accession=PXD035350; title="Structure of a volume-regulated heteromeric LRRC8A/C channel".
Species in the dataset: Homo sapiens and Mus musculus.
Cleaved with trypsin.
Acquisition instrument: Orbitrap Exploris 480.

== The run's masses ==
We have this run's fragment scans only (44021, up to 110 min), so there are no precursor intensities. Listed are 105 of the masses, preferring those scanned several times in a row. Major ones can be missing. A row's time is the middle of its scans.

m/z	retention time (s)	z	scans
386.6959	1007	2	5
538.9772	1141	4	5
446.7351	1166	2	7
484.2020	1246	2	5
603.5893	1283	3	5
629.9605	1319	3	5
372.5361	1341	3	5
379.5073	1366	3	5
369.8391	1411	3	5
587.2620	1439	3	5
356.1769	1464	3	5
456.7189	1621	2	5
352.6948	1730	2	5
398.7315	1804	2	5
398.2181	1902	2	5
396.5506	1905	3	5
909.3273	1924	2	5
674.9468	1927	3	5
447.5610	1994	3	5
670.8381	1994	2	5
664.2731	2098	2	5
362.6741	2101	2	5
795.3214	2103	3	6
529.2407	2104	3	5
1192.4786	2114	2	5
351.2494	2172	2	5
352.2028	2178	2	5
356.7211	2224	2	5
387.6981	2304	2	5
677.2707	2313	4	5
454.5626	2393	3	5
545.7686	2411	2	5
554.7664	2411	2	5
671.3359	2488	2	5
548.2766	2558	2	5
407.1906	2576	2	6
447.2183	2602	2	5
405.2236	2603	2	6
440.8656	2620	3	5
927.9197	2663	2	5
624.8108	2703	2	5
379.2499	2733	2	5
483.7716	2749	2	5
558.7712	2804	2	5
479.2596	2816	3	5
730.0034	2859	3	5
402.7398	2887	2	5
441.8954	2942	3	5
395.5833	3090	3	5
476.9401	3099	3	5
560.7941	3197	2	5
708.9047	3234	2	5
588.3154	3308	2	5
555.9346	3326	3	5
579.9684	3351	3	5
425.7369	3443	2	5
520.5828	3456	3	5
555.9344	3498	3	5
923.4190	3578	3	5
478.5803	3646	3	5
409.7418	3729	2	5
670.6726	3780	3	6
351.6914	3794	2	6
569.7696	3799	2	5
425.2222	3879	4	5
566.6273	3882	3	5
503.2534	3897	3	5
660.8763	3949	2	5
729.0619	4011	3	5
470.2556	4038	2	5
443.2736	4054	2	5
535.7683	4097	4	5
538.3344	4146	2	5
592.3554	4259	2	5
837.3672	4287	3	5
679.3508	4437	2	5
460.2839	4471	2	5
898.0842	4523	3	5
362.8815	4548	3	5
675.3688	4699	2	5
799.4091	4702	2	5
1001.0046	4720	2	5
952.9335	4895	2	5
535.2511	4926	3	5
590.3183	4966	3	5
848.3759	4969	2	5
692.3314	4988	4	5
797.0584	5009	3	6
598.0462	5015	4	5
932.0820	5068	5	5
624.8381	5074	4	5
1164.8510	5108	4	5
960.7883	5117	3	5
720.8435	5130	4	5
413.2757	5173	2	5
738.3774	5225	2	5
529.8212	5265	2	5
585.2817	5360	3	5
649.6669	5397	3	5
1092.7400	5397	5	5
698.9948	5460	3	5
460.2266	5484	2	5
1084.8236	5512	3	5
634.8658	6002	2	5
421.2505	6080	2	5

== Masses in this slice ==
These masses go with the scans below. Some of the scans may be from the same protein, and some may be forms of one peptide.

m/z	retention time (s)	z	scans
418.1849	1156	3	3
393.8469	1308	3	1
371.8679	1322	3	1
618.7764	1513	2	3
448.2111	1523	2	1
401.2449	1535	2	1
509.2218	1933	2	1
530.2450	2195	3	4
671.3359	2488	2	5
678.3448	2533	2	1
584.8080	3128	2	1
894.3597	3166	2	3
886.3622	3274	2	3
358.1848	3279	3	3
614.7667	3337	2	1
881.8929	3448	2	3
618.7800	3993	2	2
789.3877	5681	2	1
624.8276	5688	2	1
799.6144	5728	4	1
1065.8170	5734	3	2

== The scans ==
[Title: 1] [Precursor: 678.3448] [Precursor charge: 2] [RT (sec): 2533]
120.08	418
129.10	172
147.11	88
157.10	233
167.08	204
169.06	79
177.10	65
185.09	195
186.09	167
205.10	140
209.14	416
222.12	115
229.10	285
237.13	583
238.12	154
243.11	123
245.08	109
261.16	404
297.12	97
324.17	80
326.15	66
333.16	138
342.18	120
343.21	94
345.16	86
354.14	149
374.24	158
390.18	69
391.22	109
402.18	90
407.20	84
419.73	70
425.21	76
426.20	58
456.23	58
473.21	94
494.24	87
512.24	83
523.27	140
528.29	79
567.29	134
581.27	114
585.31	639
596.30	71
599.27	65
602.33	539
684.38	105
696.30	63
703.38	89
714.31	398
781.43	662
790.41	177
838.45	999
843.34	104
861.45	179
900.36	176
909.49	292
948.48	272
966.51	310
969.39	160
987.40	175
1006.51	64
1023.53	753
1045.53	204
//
Possible identities:
- FGQGGAGPVGGQGPR[+14.0157] | good
From: Splicing factor, proline- and glutamine-rich (SFPQ, P23246)
Matched peaks: 343.21 [y3+] | 528.29 [y5+] | 585.31 [y6+] | 684.38 [y7+] | 781.43 [y8+] | 391.22 [y8++] | 838.45 [y9+] | 419.73 [y9++] | 909.49 [y10+] | 966.51 [y11+] | 1023.53 [y12+] | 205.10 [b2+] | 333.16 [b3+] | 390.18 [b4+] | 1006.51 [y12-NH3+] | 596.30 [y14-NH3++] | 177.10 [a2+] | 186.09 [int GGA] | 243.11 [int GQG] | 120.08 [Imm-F]

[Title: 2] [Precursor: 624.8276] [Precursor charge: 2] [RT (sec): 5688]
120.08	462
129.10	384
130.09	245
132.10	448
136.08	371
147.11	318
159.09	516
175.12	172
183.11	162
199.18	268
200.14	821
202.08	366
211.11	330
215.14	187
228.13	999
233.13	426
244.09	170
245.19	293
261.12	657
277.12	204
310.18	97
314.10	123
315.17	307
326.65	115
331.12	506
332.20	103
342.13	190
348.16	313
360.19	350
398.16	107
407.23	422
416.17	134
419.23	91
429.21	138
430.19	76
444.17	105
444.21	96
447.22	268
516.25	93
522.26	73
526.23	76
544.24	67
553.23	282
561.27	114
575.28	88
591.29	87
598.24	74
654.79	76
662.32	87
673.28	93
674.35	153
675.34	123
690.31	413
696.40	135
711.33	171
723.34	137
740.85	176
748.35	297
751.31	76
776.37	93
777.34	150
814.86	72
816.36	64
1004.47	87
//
Possible identities:
- NLSPYVSNELL | firm
From: Splicing factor, proline- and glutamine-rich (SFPQ, P23246)
Matched peaks: 132.10 [y1+] | 245.19 [y2+] | 228.13 [b2+] | 315.17 [b3+] | 575.28 [b5+] | 674.35 [b6+] | 1004.47 [b9+] | 211.11 [b2-NH3+] | 200.14 [a2+] | 331.12 [int SNE] | 348.16 [int SPY] | 360.19 [int PYV] | 430.19 [int VSNE] | 444.21 [int SNEL] | 447.22 [int SPYV] | 561.27 [int PYVSN] | 690.31 [int PYVSNE] | 136.08 [Imm-Y]

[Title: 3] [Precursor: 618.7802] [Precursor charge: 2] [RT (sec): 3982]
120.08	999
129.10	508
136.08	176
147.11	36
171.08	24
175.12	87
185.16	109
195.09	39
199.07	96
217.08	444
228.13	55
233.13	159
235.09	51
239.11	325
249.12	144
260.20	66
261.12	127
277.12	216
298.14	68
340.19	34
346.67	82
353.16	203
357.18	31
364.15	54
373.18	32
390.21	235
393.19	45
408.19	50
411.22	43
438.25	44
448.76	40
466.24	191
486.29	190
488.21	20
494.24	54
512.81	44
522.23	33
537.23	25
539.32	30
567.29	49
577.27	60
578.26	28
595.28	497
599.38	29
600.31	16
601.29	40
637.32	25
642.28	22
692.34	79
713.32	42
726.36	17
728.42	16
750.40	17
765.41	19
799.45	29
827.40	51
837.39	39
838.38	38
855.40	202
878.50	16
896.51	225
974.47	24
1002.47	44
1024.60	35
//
Possible identities: no reliable match
Some peaks fit a peptide that may have been co-isolated: IVKPAEIPELK [z=2] - 147.11 [y1+] | 260.20 [y2+] | 486.29 [y4+] | 599.38 [y5+] | 728.42 [y6+] | 799.45 [y7+] | 896.51 [y8+] | 1024.60 [y9+]

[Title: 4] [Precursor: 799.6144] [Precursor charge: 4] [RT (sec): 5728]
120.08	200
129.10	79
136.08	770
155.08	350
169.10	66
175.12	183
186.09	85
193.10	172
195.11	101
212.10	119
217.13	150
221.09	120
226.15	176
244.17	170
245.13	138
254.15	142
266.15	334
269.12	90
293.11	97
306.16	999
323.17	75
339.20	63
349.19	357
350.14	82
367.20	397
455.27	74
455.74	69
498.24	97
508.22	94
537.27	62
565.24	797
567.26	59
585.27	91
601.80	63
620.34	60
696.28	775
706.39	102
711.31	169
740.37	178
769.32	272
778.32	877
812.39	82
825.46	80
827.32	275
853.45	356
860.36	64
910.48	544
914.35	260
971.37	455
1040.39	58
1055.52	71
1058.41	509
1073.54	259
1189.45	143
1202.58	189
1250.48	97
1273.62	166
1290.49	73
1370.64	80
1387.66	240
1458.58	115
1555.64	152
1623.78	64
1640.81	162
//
Possible identities:
- FPPLGGGGGIGYEANPGVPPATMSGSMMGSDMR | fair
- PFPLGGGGGIGYEANPGVPPATMSGSMMGSDMR | speculative
The peaks leave doubt about the order of one residue pair.
From: Splicing factor, proline- and glutamine-rich (SFPQ, P23246), if the peptide is right
Matched peaks (first sequence): 175.12 [y1+] | 306.16 [y2+] | 508.22 [y4+] | 565.24 [y5+] | 696.28 [y6+] | 827.32 [y7+] | 914.35 [y8+] | 971.37 [y9+] | 1058.41 [y10+] | 1189.45 [y11+] | 1290.49 [y12+] | 1458.58 [y14+] | 1555.64 [y15+] | 778.32 [y15++] | 245.13 [b2+] | 455.27 [b4+] | 740.37 [b9+] | 853.45 [b10+] | 910.48 [b11+] | 1073.54 [b12+] | 1202.58 [b13+] | 1273.62 [b14+] | 1387.66 [b15+] | 1640.81 [b18+] | 1040.39 [y10-H2O+] | 769.32 [y15-H2O++] | 1055.52 [b12-H2O+] | 1370.64 [b15-NH3+] | 1623.78 [b18-NH3+] | 217.13 [a2+] | 825.46 [a10+] | 155.08 [int PG] | 169.10 [int PA] | 186.09 [int AN] | 193.10 [int GY-CO] | 195.11 [int PP] | 212.10 [int NP] | 221.09 [int GY] | 254.15 [int PGV] | 266.15 [int PPA] | 269.12 [int NPG] | 293.11 [int YE] | 350.14 [int GYE] | 367.20 [int PPAT] | 498.24 [int PPATM] | 585.27 [int PPATMS] | 120.08 [Imm-F] | 136.08 [Imm-Y]

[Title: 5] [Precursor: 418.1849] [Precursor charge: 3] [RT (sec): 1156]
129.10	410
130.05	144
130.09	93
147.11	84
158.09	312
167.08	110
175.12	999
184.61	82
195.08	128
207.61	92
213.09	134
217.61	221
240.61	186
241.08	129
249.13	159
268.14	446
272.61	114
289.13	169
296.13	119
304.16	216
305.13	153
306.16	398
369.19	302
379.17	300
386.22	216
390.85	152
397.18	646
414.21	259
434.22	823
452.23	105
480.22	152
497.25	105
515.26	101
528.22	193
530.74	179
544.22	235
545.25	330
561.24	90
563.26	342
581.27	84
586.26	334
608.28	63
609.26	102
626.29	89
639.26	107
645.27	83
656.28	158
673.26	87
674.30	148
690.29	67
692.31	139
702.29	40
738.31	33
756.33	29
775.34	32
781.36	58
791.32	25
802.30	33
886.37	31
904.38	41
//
Possible identities:
- QREM[+15.9949]EEQMR | firm
From: Splicing factor, proline- and glutamine-rich (SFPQ, P23246)
Matched peaks: 175.12 [y1+] | 306.16 [y2+] | 434.22 [y3+] | 217.61 [y3++] | 563.26 [y4+] | 692.31 [y5+] | 414.21 [b3+] | 207.61 [b3++] | 561.24 [b4+] | 690.29 [b5+] | 158.09 [y1-NH3+] | 289.13 [y2-NH3+] | 545.25 [y4-H2O+] | 674.30 [y5-H2O+] | 775.34 [y6-CH4SO+] | 904.38 [y7-CH4SO+] | 268.14 [b2-NH3+] | 397.18 [b3-NH3+] | 497.25 [b4-CH4SO+] | 544.22 [b4-NH3+] | 272.61 [b4-NH3++] | 626.29 [b5-CH4SO+] | 673.26 [b5-NH3+] | 802.30 [b6-NH3+] | 386.22 [a3+]

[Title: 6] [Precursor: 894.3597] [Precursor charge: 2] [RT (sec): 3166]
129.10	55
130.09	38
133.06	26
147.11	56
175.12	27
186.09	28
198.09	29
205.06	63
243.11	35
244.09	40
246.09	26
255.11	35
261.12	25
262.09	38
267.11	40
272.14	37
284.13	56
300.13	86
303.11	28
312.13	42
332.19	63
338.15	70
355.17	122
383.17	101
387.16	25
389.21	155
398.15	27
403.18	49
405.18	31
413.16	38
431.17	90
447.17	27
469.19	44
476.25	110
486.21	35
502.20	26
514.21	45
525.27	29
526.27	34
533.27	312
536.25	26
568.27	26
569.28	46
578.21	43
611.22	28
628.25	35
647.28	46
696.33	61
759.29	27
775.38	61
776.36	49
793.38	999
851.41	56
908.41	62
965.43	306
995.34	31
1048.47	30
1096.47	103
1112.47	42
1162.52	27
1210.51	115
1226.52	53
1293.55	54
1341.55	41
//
Possible identities:
- MGGGGAM[+15.9949]NMGDPYGSGGQK | tentative
- M[+15.9949]GGGGAMNMGDPYGSGGQK | tentative
Localization is not certain.
From: Splicing factor, proline- and glutamine-rich (SFPQ, P23246)
Matched peaks (first sequence): 147.11 [y1+] | 332.19 [y3+] | 389.21 [y4+] | 476.25 [y5+] | 533.27 [y6+] | 696.33 [y7+] | 793.38 [y8+] | 908.41 [y9+] | 965.43 [y10+] | 1096.47 [y11+] | 1210.51 [y12+] | 246.09 [b3+] | 303.11 [b4+] | 431.17 [b6+] | 578.21 [b7+] | 995.34 [b11+] | 129.10 [y1-H2O+] | 130.09 [y1-NH3+] | 775.38 [y8-H2O+] | 776.36 [y8-NH3+] | 1293.55 [y13-CH4SO+] | 413.16 [b6-H2O+] | 514.21 [b7-CH4SO+] | 628.25 [b8-CH4SO+] | 759.29 [b9-CH4SO+] | 403.18 [a6+] | 186.09 [int GQ] | 243.11 [int GGQ] | 261.12 [int PY] | 262.09 [int M[+15.9949]N] | 405.18 [int PYGS]

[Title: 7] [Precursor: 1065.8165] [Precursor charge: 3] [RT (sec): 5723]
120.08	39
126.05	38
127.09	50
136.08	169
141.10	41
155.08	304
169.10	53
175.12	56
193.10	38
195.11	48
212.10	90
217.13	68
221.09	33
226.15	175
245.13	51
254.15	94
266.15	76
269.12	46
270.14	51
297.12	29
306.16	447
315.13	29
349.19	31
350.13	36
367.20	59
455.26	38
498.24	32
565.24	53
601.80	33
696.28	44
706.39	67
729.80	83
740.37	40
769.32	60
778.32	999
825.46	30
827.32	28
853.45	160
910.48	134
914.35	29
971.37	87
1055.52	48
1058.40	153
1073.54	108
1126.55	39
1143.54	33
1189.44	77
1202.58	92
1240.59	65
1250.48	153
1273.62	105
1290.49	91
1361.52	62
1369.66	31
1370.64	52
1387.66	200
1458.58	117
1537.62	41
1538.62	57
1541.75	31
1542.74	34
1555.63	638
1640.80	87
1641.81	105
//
Possible identities:
- FPPLGGGGGIGYEANPGVPPATMSGSMMGSDMR | firm
From: Splicing factor, proline- and glutamine-rich (SFPQ, P23246)
Matched peaks: 175.12 [y1+] | 306.16 [y2+] | 565.24 [y5+] | 696.28 [y6+] | 827.32 [y7+] | 914.35 [y8+] | 971.37 [y9+] | 1058.40 [y10+] | 1189.44 [y11+] | 1290.49 [y12+] | 1361.52 [y13+] | 1458.58 [y14+] | 729.80 [y14++] | 1555.63 [y15+] | 778.32 [y15++] | 245.13 [b2+] | 455.26 [b4+] | 740.37 [b9+] | 853.45 [b10+] | 910.48 [b11+] | 1073.54 [b12+] | 1202.58 [b13+] | 1273.62 [b14+] | 1387.66 [b15+] | 1541.75 [b17+] | 1640.80 [b18+] | 1537.62 [y15-H2O+] | 769.32 [y15-H2O++] | 1369.66 [b15-H2O+] | 1370.64 [b15-NH3+] | 217.13 [a2+] | 825.46 [a10+] | 127.09 [int PG-CO] | 141.10 [int PA-CO] | 155.08 [int PG] | 169.10 [int PA] | 193.10 [int GY-CO] | 195.11 [int PP] | 212.10 [int NP] | 221.09 [int GY] | 254.15 [int PGV] | 266.15 [int PPA] | 269.12 [int NPG] | 270.14 [int PAT] | 297.12 [int EAN-H2O] | 315.13 [int EAN] | 350.13 [int GYE] | 367.20 [int PPAT] | 498.24 [int PPATM] | 120.08 [Imm-F] | 136.08 [Imm-Y] | 1538.62 [y15-H2O+ iso1] | 1542.74 [b17+ iso1] | 1641.81 [b18+ iso1]

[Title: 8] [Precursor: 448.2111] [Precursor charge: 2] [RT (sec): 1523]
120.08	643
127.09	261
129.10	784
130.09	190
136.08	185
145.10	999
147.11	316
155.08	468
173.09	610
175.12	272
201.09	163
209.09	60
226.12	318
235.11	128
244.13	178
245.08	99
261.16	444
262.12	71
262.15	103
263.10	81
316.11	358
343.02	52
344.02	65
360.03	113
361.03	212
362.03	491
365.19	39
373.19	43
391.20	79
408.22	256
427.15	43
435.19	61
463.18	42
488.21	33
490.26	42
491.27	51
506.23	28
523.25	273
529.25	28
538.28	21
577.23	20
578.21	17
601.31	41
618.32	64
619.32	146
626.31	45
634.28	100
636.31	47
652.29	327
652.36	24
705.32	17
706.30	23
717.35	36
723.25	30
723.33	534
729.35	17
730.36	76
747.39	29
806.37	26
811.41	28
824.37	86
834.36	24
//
Possible identities:
- ATAEDFNK | firm
From: Engulfment and cell motility protein 2 (ELMO2, Q96JJ3)
Matched peaks: 147.11 [y1+] | 261.16 [y2+] | 408.22 [y3+] | 523.25 [y4+] | 652.29 [y5+] | 723.33 [y6+] | 824.37 [y7+] | 173.09 [b2+] | 244.13 [b3+] | 129.10 [y1-H2O+] | 130.09 [y1-NH3+] | 391.20 [y3-NH3+] | 506.23 [y4-NH3+] | 634.28 [y5-H2O+] | 705.32 [y6-H2O+] | 706.30 [y6-NH3+] | 806.37 [y7-H2O+] | 155.08 [b2-H2O+] | 226.12 [b3-H2O+] | 145.10 [a2+] | 201.09 [int AE] | 235.11 [int DF-CO] | 245.08 [int ED] | 262.12 [int FN] | 263.10 [int DF] | 316.11 [int AED] | 463.18 [int AEDF] | 120.08 [Imm-F]

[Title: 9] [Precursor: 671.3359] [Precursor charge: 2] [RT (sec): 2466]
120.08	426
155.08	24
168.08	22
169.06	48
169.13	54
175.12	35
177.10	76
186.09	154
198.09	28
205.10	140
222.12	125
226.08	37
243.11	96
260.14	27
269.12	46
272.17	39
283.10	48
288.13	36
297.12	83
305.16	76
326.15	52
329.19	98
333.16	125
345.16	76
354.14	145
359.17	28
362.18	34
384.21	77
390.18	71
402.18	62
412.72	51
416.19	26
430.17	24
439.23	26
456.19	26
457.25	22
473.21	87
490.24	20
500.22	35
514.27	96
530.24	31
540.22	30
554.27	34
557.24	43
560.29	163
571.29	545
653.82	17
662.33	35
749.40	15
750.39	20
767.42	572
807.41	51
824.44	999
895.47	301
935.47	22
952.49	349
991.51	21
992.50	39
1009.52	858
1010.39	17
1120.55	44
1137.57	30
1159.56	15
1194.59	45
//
Against scan 1, this peptide measures about 14.02 Da lighter. Recurring here: that scan's b2+, b3+ and b4+. Shifted by that mass, divided by the ion's charge: that scan's y3+ to 329.19, y5+ to 514.27, y6+ to 571.29, y8+ to 767.42, y8++ to 384.21.
Possible identities:
- FGQGGAGPVGGQGPR | firm
From: Splicing factor, proline- and glutamine-rich (SFPQ, P23246)
Matched peaks: 175.12 [y1+] | 272.17 [y2+] | 329.19 [y3+] | 457.25 [y4+] | 514.27 [y5+] | 571.29 [y6+] | 767.42 [y8+] | 384.21 [y8++] | 824.44 [y9+] | 412.72 [y9++] | 895.47 [y10+] | 952.49 [y11+] | 1009.52 [y12+] | 1137.57 [y13+] | 1194.59 [y14+] | 205.10 [b2+] | 333.16 [b3+] | 390.18 [b4+] | 554.27 [y6-NH3+] | 750.39 [y8-NH3+] | 807.41 [y9-NH3+] | 935.47 [y11-NH3+] | 992.50 [y12-NH3+] | 1120.55 [y13-NH3+] | 430.17 [b5-NH3+] | 500.22 [b6-H2O+] | 557.24 [b7-H2O+] | 177.10 [a2+] | 305.16 [a3+] | 362.18 [a4+] | 662.33 [precursor-H2O++] | 155.08 [int GP] | 186.09 [int GQ] | 243.11 [int GQG] | 439.23 [int PVGGQ] | 120.08 [Imm-F]

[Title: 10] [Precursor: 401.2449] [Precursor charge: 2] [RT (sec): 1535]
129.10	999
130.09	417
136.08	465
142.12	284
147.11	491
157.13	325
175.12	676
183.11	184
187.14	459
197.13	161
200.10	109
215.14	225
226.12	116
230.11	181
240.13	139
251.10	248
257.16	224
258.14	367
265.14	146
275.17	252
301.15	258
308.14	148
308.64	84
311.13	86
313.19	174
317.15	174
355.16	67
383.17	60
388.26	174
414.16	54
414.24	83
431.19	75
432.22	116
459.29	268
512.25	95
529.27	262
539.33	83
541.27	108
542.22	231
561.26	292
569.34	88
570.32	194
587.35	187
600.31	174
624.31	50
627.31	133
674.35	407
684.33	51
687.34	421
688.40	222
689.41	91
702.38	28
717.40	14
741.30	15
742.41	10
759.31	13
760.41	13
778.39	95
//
Possible identities:
- LTQAIQK | good
- ITQALQK | speculative
I/L variants: identical fragment masses.
From: Small ribosomal subunit protein mS40 (MRPS18B, Q9Y676) (or a close relative)
Matched peaks (first sequence): 147.11 [y1+] | 275.17 [y2+] | 388.26 [y3+] | 459.29 [y4+] | 587.35 [y5+] | 688.40 [y6+] | 215.14 [b2+] | 414.24 [b4+] | 129.10 [y1-H2O+] | 130.09 [y1-NH3+] | 257.16 [y2-H2O+] | 258.14 [y2-NH3+] | 570.32 [y5-NH3+] | 197.13 [b2-H2O+] | 187.14 [a2+] | 301.15 [int TQA] | 313.19 [int QAI]

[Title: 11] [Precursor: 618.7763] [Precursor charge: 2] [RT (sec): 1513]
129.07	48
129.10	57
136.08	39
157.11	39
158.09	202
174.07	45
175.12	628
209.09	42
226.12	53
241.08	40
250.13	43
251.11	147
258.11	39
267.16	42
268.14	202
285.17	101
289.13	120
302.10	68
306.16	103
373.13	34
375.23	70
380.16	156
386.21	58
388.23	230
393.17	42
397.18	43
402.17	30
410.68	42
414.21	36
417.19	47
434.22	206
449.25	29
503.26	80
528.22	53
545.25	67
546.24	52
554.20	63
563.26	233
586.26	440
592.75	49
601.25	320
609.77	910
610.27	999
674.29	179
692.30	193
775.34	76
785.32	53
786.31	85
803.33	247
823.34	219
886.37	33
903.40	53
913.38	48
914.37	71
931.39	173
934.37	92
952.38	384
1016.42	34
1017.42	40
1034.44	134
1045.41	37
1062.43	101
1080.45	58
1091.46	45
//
Compared with scan 5, the neutral mass is about 15.99 Da lighter. Shared peaks include scan 5's b3+, y1+, y2+, y3+, y4+ and y5+. Moved by the same mass: scan 5's b4+ to 545.25, b5+ to 674.29.
Possible identities:
- QREMEEQMR | firm
From: Splicing factor, proline- and glutamine-rich (SFPQ, P23246)
Matched peaks: 175.12 [y1+] | 306.16 [y2+] | 434.22 [y3+] | 563.26 [y4+] | 692.30 [y5+] | 823.34 [y6+] | 952.38 [y7+] | 285.17 [b2+] | 414.21 [b3+] | 545.25 [b4+] | 674.29 [b5+] | 803.33 [b6+] | 402.17 [b6++] | 931.39 [b7+] | 1062.43 [b8+] | 157.11 [y1-H2O+] | 158.09 [y1-NH3+] | 289.13 [y2-NH3+] | 417.19 [y3-NH3+] | 546.24 [y4-NH3+] | 934.37 [y7-H2O+] | 1091.46 [y8-NH3+] | 267.16 [b2-H2O+] | 268.14 [b2-NH3+] | 397.18 [b3-NH3+] | 528.22 [b4-NH3+] | 785.32 [b6-H2O+] | 786.31 [b6-NH3+] | 393.17 [b6-H2O++] | 913.38 [b7-H2O+] | 914.37 [b7-NH3+] | 1045.41 [b8-NH3+] | 386.21 [a3+] | 775.34 [a6+] | 903.40 [a7+] | 1034.44 [a8+] | 609.77 [precursor-H2O++] | 610.27 [precursor-NH3++] | 258.11 [int EQ]

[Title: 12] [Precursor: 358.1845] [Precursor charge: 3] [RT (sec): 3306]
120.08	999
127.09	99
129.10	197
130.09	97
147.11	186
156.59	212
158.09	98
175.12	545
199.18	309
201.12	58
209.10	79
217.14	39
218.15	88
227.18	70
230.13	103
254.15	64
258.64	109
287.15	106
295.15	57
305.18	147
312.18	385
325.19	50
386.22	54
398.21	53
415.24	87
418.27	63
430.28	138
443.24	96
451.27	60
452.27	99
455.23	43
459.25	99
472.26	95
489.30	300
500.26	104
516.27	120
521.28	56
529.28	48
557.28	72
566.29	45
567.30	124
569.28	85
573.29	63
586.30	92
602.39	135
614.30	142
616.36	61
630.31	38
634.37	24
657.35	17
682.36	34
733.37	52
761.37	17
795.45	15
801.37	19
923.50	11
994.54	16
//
Possible identities:
- SR[+28.0313]GGGGGGFHR | good
From: Splicing factor, proline- and glutamine-rich (SFPQ, P23246)
Matched peaks: 175.12 [y1+] | 312.18 [y2+] | 156.59 [y2++] | 459.25 [y3+] | 230.13 [y3++] | 516.27 [y4+] | 258.64 [y4++] | 573.29 [y5+] | 287.15 [y5++] | 630.31 [y6+] | 801.37 [y9+] | 386.22 [b4+] | 443.24 [b5+] | 500.26 [b6+] | 557.28 [b7+] | 614.30 [b8+] | 761.37 [b9+] | 158.09 [y1-NH3+] | 295.15 [y2-NH3+] | 415.24 [a5+] | 472.26 [a6+] | 586.30 [a8+] | 733.37 [a9+] | 120.08 [Imm-F]

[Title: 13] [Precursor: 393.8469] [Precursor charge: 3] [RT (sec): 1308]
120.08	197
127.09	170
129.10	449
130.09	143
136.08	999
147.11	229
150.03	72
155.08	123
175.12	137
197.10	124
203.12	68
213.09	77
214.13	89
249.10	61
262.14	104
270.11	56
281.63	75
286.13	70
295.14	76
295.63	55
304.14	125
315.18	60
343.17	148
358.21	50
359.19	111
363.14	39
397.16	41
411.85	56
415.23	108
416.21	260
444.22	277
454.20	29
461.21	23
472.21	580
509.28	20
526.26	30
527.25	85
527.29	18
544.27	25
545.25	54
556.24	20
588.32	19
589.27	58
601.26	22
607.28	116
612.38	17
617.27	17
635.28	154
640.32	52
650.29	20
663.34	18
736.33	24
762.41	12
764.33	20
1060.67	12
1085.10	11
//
Possible identities:
- GREEYEGPN[+0.9840]K | firm
From: Splicing factor, proline- and glutamine-rich (SFPQ, P23246)
Matched peaks: 147.11 [y1+] | 262.14 [y2+] | 359.19 [y3+] | 416.21 [y4+] | 545.25 [y5+] | 214.13 [b2+] | 343.17 [b3+] | 472.21 [b4+] | 635.28 [b5+] | 764.33 [b6+] | 129.10 [y1-H2O+] | 130.09 [y1-NH3+] | 527.25 [y5-H2O+] | 197.10 [b2-NH3+] | 454.20 [b4-H2O+] | 617.27 [b5-H2O+] | 315.18 [a3+] | 444.22 [a4+] | 607.28 [a5+] | 736.33 [a6+] | 127.09 [int GP-CO] | 155.08 [int GP] | 213.09 [int PN[+0.9840]] | 270.11 [int GPN[+0.9840]] | 136.08 [Imm-Y]

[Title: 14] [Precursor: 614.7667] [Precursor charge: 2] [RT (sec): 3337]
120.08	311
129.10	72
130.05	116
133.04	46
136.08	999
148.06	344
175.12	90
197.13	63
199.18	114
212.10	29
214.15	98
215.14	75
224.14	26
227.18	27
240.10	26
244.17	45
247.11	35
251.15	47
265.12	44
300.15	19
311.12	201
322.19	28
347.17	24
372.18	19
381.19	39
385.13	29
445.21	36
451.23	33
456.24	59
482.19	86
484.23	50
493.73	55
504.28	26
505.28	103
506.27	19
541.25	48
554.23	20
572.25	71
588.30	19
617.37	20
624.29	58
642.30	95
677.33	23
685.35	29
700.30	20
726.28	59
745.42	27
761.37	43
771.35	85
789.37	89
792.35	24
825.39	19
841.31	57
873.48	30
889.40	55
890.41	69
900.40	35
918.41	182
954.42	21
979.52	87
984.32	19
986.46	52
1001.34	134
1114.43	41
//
Possible identities:
- FAQHGTFEYE | firm
From: Splicing factor, proline- and glutamine-rich (SFPQ, P23246)
Matched peaks: 148.06 [y1+] | 311.12 [y2+] | 347.17 [b3+] | 484.23 [b4+] | 541.25 [b5+] | 642.30 [b6+] | 789.37 [b7+] | 918.41 [b8+] | 130.05 [y1-H2O+] | 624.29 [b6-H2O+] | 771.35 [b7-H2O+] | 900.40 [b8-H2O+] | 456.24 [a4+] | 761.37 [a7+] | 890.41 [a8+] | 120.08 [Imm-F] | 136.08 [Imm-Y]

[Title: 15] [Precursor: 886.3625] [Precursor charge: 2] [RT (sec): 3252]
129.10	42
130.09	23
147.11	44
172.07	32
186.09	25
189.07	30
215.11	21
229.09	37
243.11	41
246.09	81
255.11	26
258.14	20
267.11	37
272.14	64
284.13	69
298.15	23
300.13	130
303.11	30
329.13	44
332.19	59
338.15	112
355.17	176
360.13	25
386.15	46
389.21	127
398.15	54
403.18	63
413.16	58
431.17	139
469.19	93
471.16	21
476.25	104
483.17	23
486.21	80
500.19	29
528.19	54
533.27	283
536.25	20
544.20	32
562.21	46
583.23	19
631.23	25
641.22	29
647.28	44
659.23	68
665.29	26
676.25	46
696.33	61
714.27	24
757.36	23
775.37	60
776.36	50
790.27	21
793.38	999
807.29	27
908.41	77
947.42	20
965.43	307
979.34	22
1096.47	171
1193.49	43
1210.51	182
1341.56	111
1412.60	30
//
Possible identities:
- MGGGGAMNMGDPYGSGGQK | firm
From: Splicing factor, proline- and glutamine-rich (SFPQ, P23246)
Matched peaks: 147.11 [y1+] | 332.19 [y3+] | 389.21 [y4+] | 476.25 [y5+] | 533.27 [y6+] | 696.33 [y7+] | 793.38 [y8+] | 908.41 [y9+] | 965.43 [y10+] | 1096.47 [y11+] | 1210.51 [y12+] | 1341.56 [y13+] | 1412.60 [y14+] | 189.07 [b2+] | 246.09 [b3+] | 303.11 [b4+] | 360.13 [b5+] | 431.17 [b6+] | 562.21 [b7+] | 676.25 [b8+] | 807.29 [b9+] | 979.34 [b11+] | 129.10 [y1-H2O+] | 130.09 [y1-NH3+] | 258.14 [y2-NH3+] | 775.37 [y8-H2O+] | 776.36 [y8-NH3+] | 947.42 [y10-H2O+] | 1193.49 [y12-NH3+] | 413.16 [b6-H2O+] | 544.20 [b7-H2O+] | 659.23 [b8-NH3+] | 790.27 [b9-NH3+] | 403.18 [a6+] | 172.07 [int GGG] | 186.09 [int GQ] | 229.09 [int GGGG] | 243.11 [int GGQ]

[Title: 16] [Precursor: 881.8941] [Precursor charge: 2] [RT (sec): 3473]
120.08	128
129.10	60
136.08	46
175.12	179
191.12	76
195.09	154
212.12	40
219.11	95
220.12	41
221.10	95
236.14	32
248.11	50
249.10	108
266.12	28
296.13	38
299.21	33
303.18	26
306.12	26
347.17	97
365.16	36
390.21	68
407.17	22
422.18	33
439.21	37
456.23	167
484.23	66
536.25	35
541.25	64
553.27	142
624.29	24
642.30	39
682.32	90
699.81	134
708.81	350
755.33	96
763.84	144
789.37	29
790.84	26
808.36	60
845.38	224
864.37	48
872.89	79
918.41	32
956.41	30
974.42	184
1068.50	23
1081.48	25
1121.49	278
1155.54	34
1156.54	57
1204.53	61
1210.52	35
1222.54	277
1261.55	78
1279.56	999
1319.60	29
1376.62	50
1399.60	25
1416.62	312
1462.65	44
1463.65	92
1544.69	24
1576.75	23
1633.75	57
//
Compared with scan 14, this peptide measures about 534.25 Da heavier. Recurring here: that scan's b3+, b4+, b5+, b6+, b7+ and b8+. Shifted by that mass: scan 14's y1+ to 682.32 (y5+ here), y2+ to 845.38 (y6+ here).
Possible identities:
- FAQHGTFEYEYSQR | firm
From: Splicing factor, proline- and glutamine-rich (SFPQ, P23246)
Matched peaks: 175.12 [y1+] | 303.18 [y2+] | 390.21 [y3+] | 553.27 [y4+] | 682.32 [y5+] | 845.38 [y6+] | 974.42 [y7+] | 1121.49 [y8+] | 1222.54 [y9+] | 1279.56 [y10+] | 1416.62 [y11+] | 708.81 [y11++] | 1544.69 [y12+] | 808.36 [y13++] | 219.11 [b2+] | 347.17 [b3+] | 484.23 [b4+] | 541.25 [b5+] | 642.30 [b6+] | 789.37 [b7+] | 918.41 [b8+] | 1081.48 [b9+] | 1210.52 [b10+] | 536.25 [y4-NH3+] | 956.41 [y7-H2O+] | 1204.53 [y9-H2O+] | 1261.55 [y10-H2O+] | 699.81 [y11-H2O++] | 763.84 [y12-H2O++] | 624.29 [b6-H2O+] | 191.12 [a2+] | 456.23 [a4+] | 872.89 [precursor-H2O++] | 195.09 [int HG] | 266.12 [int QH] | 296.13 [int HGT] | 120.08 [Imm-F] | 136.08 [Imm-Y]

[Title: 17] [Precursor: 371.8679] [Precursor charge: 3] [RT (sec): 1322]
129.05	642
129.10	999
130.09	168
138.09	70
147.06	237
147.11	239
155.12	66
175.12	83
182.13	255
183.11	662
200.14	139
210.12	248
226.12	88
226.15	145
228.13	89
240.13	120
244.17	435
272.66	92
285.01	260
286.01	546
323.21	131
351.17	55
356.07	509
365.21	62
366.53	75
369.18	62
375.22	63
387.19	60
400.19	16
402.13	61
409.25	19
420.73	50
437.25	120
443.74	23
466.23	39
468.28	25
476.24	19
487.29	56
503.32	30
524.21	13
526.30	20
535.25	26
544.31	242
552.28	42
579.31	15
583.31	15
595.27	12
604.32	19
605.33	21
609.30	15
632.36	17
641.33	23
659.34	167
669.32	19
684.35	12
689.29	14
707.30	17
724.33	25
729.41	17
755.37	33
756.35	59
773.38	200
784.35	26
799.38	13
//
Possible identities: unassigned

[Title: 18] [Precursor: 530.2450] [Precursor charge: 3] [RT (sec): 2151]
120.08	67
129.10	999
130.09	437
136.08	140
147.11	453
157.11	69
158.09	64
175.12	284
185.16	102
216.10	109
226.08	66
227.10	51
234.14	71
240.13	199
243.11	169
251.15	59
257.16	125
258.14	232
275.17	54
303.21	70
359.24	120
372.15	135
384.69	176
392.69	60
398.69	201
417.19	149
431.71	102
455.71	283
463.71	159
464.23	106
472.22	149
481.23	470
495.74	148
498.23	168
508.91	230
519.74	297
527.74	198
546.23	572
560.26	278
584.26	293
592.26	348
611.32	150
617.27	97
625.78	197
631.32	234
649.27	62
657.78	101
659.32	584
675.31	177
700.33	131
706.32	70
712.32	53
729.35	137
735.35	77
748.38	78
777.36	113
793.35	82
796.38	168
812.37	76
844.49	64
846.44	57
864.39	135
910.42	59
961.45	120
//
Possible identities:
- RMEELHNQEM[+15.9949]QK | firm
From: Splicing factor, proline- and glutamine-rich (SFPQ, P23246)
Matched peaks: 147.11 [y1+] | 275.17 [y2+] | 793.35 [y6+] | 417.19 [b3+] | 546.23 [b4+] | 659.32 [b5+] | 796.38 [b6+] | 398.69 [b6++] | 910.42 [b7+] | 455.71 [b7++] | 519.74 [b8++] | 584.26 [b9++] | 657.78 [b10++] | 129.10 [y1-H2O+] | 130.09 [y1-NH3+] | 257.16 [y2-H2O+] | 258.14 [y2-NH3+] | 729.35 [y6-CH4SO+] | 649.27 [b10-NH3++] | 631.32 [a5+] | 508.91 [precursor-CH4SO+++] | 372.15 [int NQE]

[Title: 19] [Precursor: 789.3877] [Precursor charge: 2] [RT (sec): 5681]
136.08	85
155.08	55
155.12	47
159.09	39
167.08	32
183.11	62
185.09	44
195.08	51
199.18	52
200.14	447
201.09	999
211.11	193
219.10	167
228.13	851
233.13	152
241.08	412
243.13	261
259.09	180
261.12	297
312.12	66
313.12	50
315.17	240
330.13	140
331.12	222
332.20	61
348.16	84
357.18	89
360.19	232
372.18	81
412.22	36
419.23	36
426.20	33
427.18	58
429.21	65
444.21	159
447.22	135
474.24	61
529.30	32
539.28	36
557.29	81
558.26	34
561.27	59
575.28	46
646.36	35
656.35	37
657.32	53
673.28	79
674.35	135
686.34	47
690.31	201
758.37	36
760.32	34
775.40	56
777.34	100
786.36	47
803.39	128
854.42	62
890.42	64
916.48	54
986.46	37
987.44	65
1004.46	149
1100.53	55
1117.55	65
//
Compared with scan 2, this peptide measures about 329.12 Da heavier. Recurring here: that scan's b2+, b3+, b5+, b6+ and b9+.
Possible identities:
- NLSPYVSNELLEEA | firm
From: Splicing factor, proline- and glutamine-rich (SFPQ, P23246)
Matched peaks: 219.10 [y2+] | 228.13 [b2+] | 315.17 [b3+] | 412.22 [b4+] | 575.28 [b5+] | 674.35 [b6+] | 1004.46 [b9+] | 1117.55 [b10+] | 201.09 [y2-H2O+] | 330.13 [y3-H2O+] | 211.11 [b2-NH3+] | 558.26 [b5-NH3+] | 656.35 [b6-H2O+] | 657.32 [b6-NH3+] | 986.46 [b9-H2O+] | 987.44 [b9-NH3+] | 1100.53 [b10-NH3+] | 200.14 [a2+] | 646.36 [a6+] | 167.08 [int SP-H2O] | 185.09 [int SP] | 233.13 [int PY-CO] | 241.08 [int EE-H2O] | 243.13 [int EL] | 259.09 [int EE] | 261.12 [int PY] | 313.12 [int SNE-H2O] | 331.12 [int SNE] | 348.16 [int SPY] | 357.18 [int NEL] | 360.19 [int PYV] | 372.18 [int LEE] | 444.21 [int SNEL] | 447.22 [int SPYV] | 561.27 [int PYVSN] | 690.31 [int PYVSNE] | 136.08 [Imm-Y]

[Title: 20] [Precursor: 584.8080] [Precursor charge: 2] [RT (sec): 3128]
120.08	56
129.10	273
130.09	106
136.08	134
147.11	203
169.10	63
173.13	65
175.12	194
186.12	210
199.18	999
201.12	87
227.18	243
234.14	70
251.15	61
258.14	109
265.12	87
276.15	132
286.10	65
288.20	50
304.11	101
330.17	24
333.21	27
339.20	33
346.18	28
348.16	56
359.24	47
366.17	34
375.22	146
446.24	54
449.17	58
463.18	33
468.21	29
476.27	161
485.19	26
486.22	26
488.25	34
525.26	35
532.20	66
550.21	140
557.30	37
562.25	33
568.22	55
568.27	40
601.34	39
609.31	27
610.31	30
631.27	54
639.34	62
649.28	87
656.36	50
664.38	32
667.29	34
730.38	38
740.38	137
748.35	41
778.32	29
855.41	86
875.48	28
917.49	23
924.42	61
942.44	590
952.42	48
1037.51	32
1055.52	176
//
Possible identities:
- ILSDTYTVEK | firm
From: HAUS augmin-like complex subunit 4 (HAUS4, Q9H6D7)
Matched peaks: 147.11 [y1+] | 276.15 [y2+] | 375.22 [y3+] | 476.27 [y4+] | 639.34 [y5+] | 740.38 [y6+] | 855.41 [y7+] | 942.44 [y8+] | 1055.52 [y9+] | 227.18 [b2+] | 129.10 [y1-H2O+] | 130.09 [y1-NH3+] | 258.14 [y2-H2O+] | 924.42 [y8-H2O+] | 1037.51 [y9-H2O+] | 199.18 [a2+] | 173.13 [int LS-CO] | 201.12 [int LS] | 265.12 [int TY] | 286.10 [int SDT-H2O] | 304.11 [int SDT] | 330.17 [int TVE] | 348.16 [int TYT-H2O] | 366.17 [int TYT] | 136.08 [Imm-Y]

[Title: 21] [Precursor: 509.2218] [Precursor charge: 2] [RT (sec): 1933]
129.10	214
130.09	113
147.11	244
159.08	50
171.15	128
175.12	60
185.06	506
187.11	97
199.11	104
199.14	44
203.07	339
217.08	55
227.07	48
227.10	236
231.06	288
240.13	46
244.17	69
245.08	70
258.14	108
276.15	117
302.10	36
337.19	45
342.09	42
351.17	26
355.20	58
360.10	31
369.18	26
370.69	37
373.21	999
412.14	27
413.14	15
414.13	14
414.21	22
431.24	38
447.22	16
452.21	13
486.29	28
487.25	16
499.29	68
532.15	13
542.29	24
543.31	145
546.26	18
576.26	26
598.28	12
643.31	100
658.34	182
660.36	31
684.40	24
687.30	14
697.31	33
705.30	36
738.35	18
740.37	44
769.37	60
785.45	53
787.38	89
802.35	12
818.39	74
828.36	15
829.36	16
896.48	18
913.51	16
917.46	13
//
Possible identities:
- DDEDGLPEK | firm
From: Splicing factor, proline- and glutamine-rich (SFPQ, P23246) (or a close relative)
Matched peaks: 147.11 [y1+] | 276.15 [y2+] | 373.21 [y3+] | 486.29 [y4+] | 543.31 [y5+] | 658.34 [y6+] | 787.38 [y7+] | 231.06 [b2+] | 360.10 [b3+] | 532.15 [b5+] | 129.10 [y1-H2O+] | 130.09 [y1-NH3+] | 258.14 [y2-H2O+] | 355.20 [y3-H2O+] | 769.37 [y7-H2O+] | 342.09 [b3-H2O+] | 203.07 [a2+] | 199.11 [int PE-CO] | 217.08 [int DE-CO] | 227.07 [int DE-H2O] | 227.10 [int PE] | 245.08 [int DE] | 302.10 [int EDG]

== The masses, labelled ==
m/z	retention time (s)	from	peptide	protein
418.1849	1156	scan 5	QREM[+15.9949]EEQMR	SFPQ
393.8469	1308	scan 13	GREEYEGPN[+0.9840]K	SFPQ
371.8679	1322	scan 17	unknown	-
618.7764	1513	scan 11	QREMEEQMR	SFPQ
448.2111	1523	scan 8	ATAEDFNK	ELMO2
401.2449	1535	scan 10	LTQAIQK	MRPS18B (or a close relative)
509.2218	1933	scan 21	DDEDGLPEK	SFPQ (or a close relative)
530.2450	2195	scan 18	RMEELHNQEM[+15.9949]QK	SFPQ
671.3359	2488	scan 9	FGQGGAGPVGGQGPR	SFPQ
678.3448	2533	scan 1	FGQGGAGPVGGQGPR[+14.0157]	SFPQ
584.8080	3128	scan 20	ILSDTYTVEK	HAUS4
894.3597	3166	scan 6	MGGGGAM[+15.9949]NMGDPYGSGGQK (site uncertain)	SFPQ
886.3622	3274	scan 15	MGGGGAMNMGDPYGSGGQK	SFPQ
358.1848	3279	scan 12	SR[+28.0313]GGGGGGFHR	SFPQ
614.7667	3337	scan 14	FAQHGTFEYE	SFPQ
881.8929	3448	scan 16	FAQHGTFEYEYSQR	SFPQ
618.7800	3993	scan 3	unknown	-
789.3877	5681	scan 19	NLSPYVSNELLEEA	SFPQ
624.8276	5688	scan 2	NLSPYVSNELL	SFPQ
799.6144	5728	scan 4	FPPLGGGGGIGYEANPGVPPATMSGSMMGSDMR (uncertain)	SFPQ, if the peptide is right
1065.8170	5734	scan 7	FPPLGGGGGIGYEANPGVPPATMSGSMMGSDMR	SFPQ

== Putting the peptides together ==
- Scans 1, 2, 5, 6, 7, 9, 11, 12, 13, 14, 15, 16, 18, 19 and 21: 12 peptides of Splicing factor, proline- and glutamine-rich (SFPQ, P23246). These scans cover residues 8-18, 377-390, 454-462, 480-493, 548-559, 582-590, 612-663, 667-681 and 694-703 of its 707 residues. 1 of the peptides could also come from a close relative. Scan 4 may belong here too.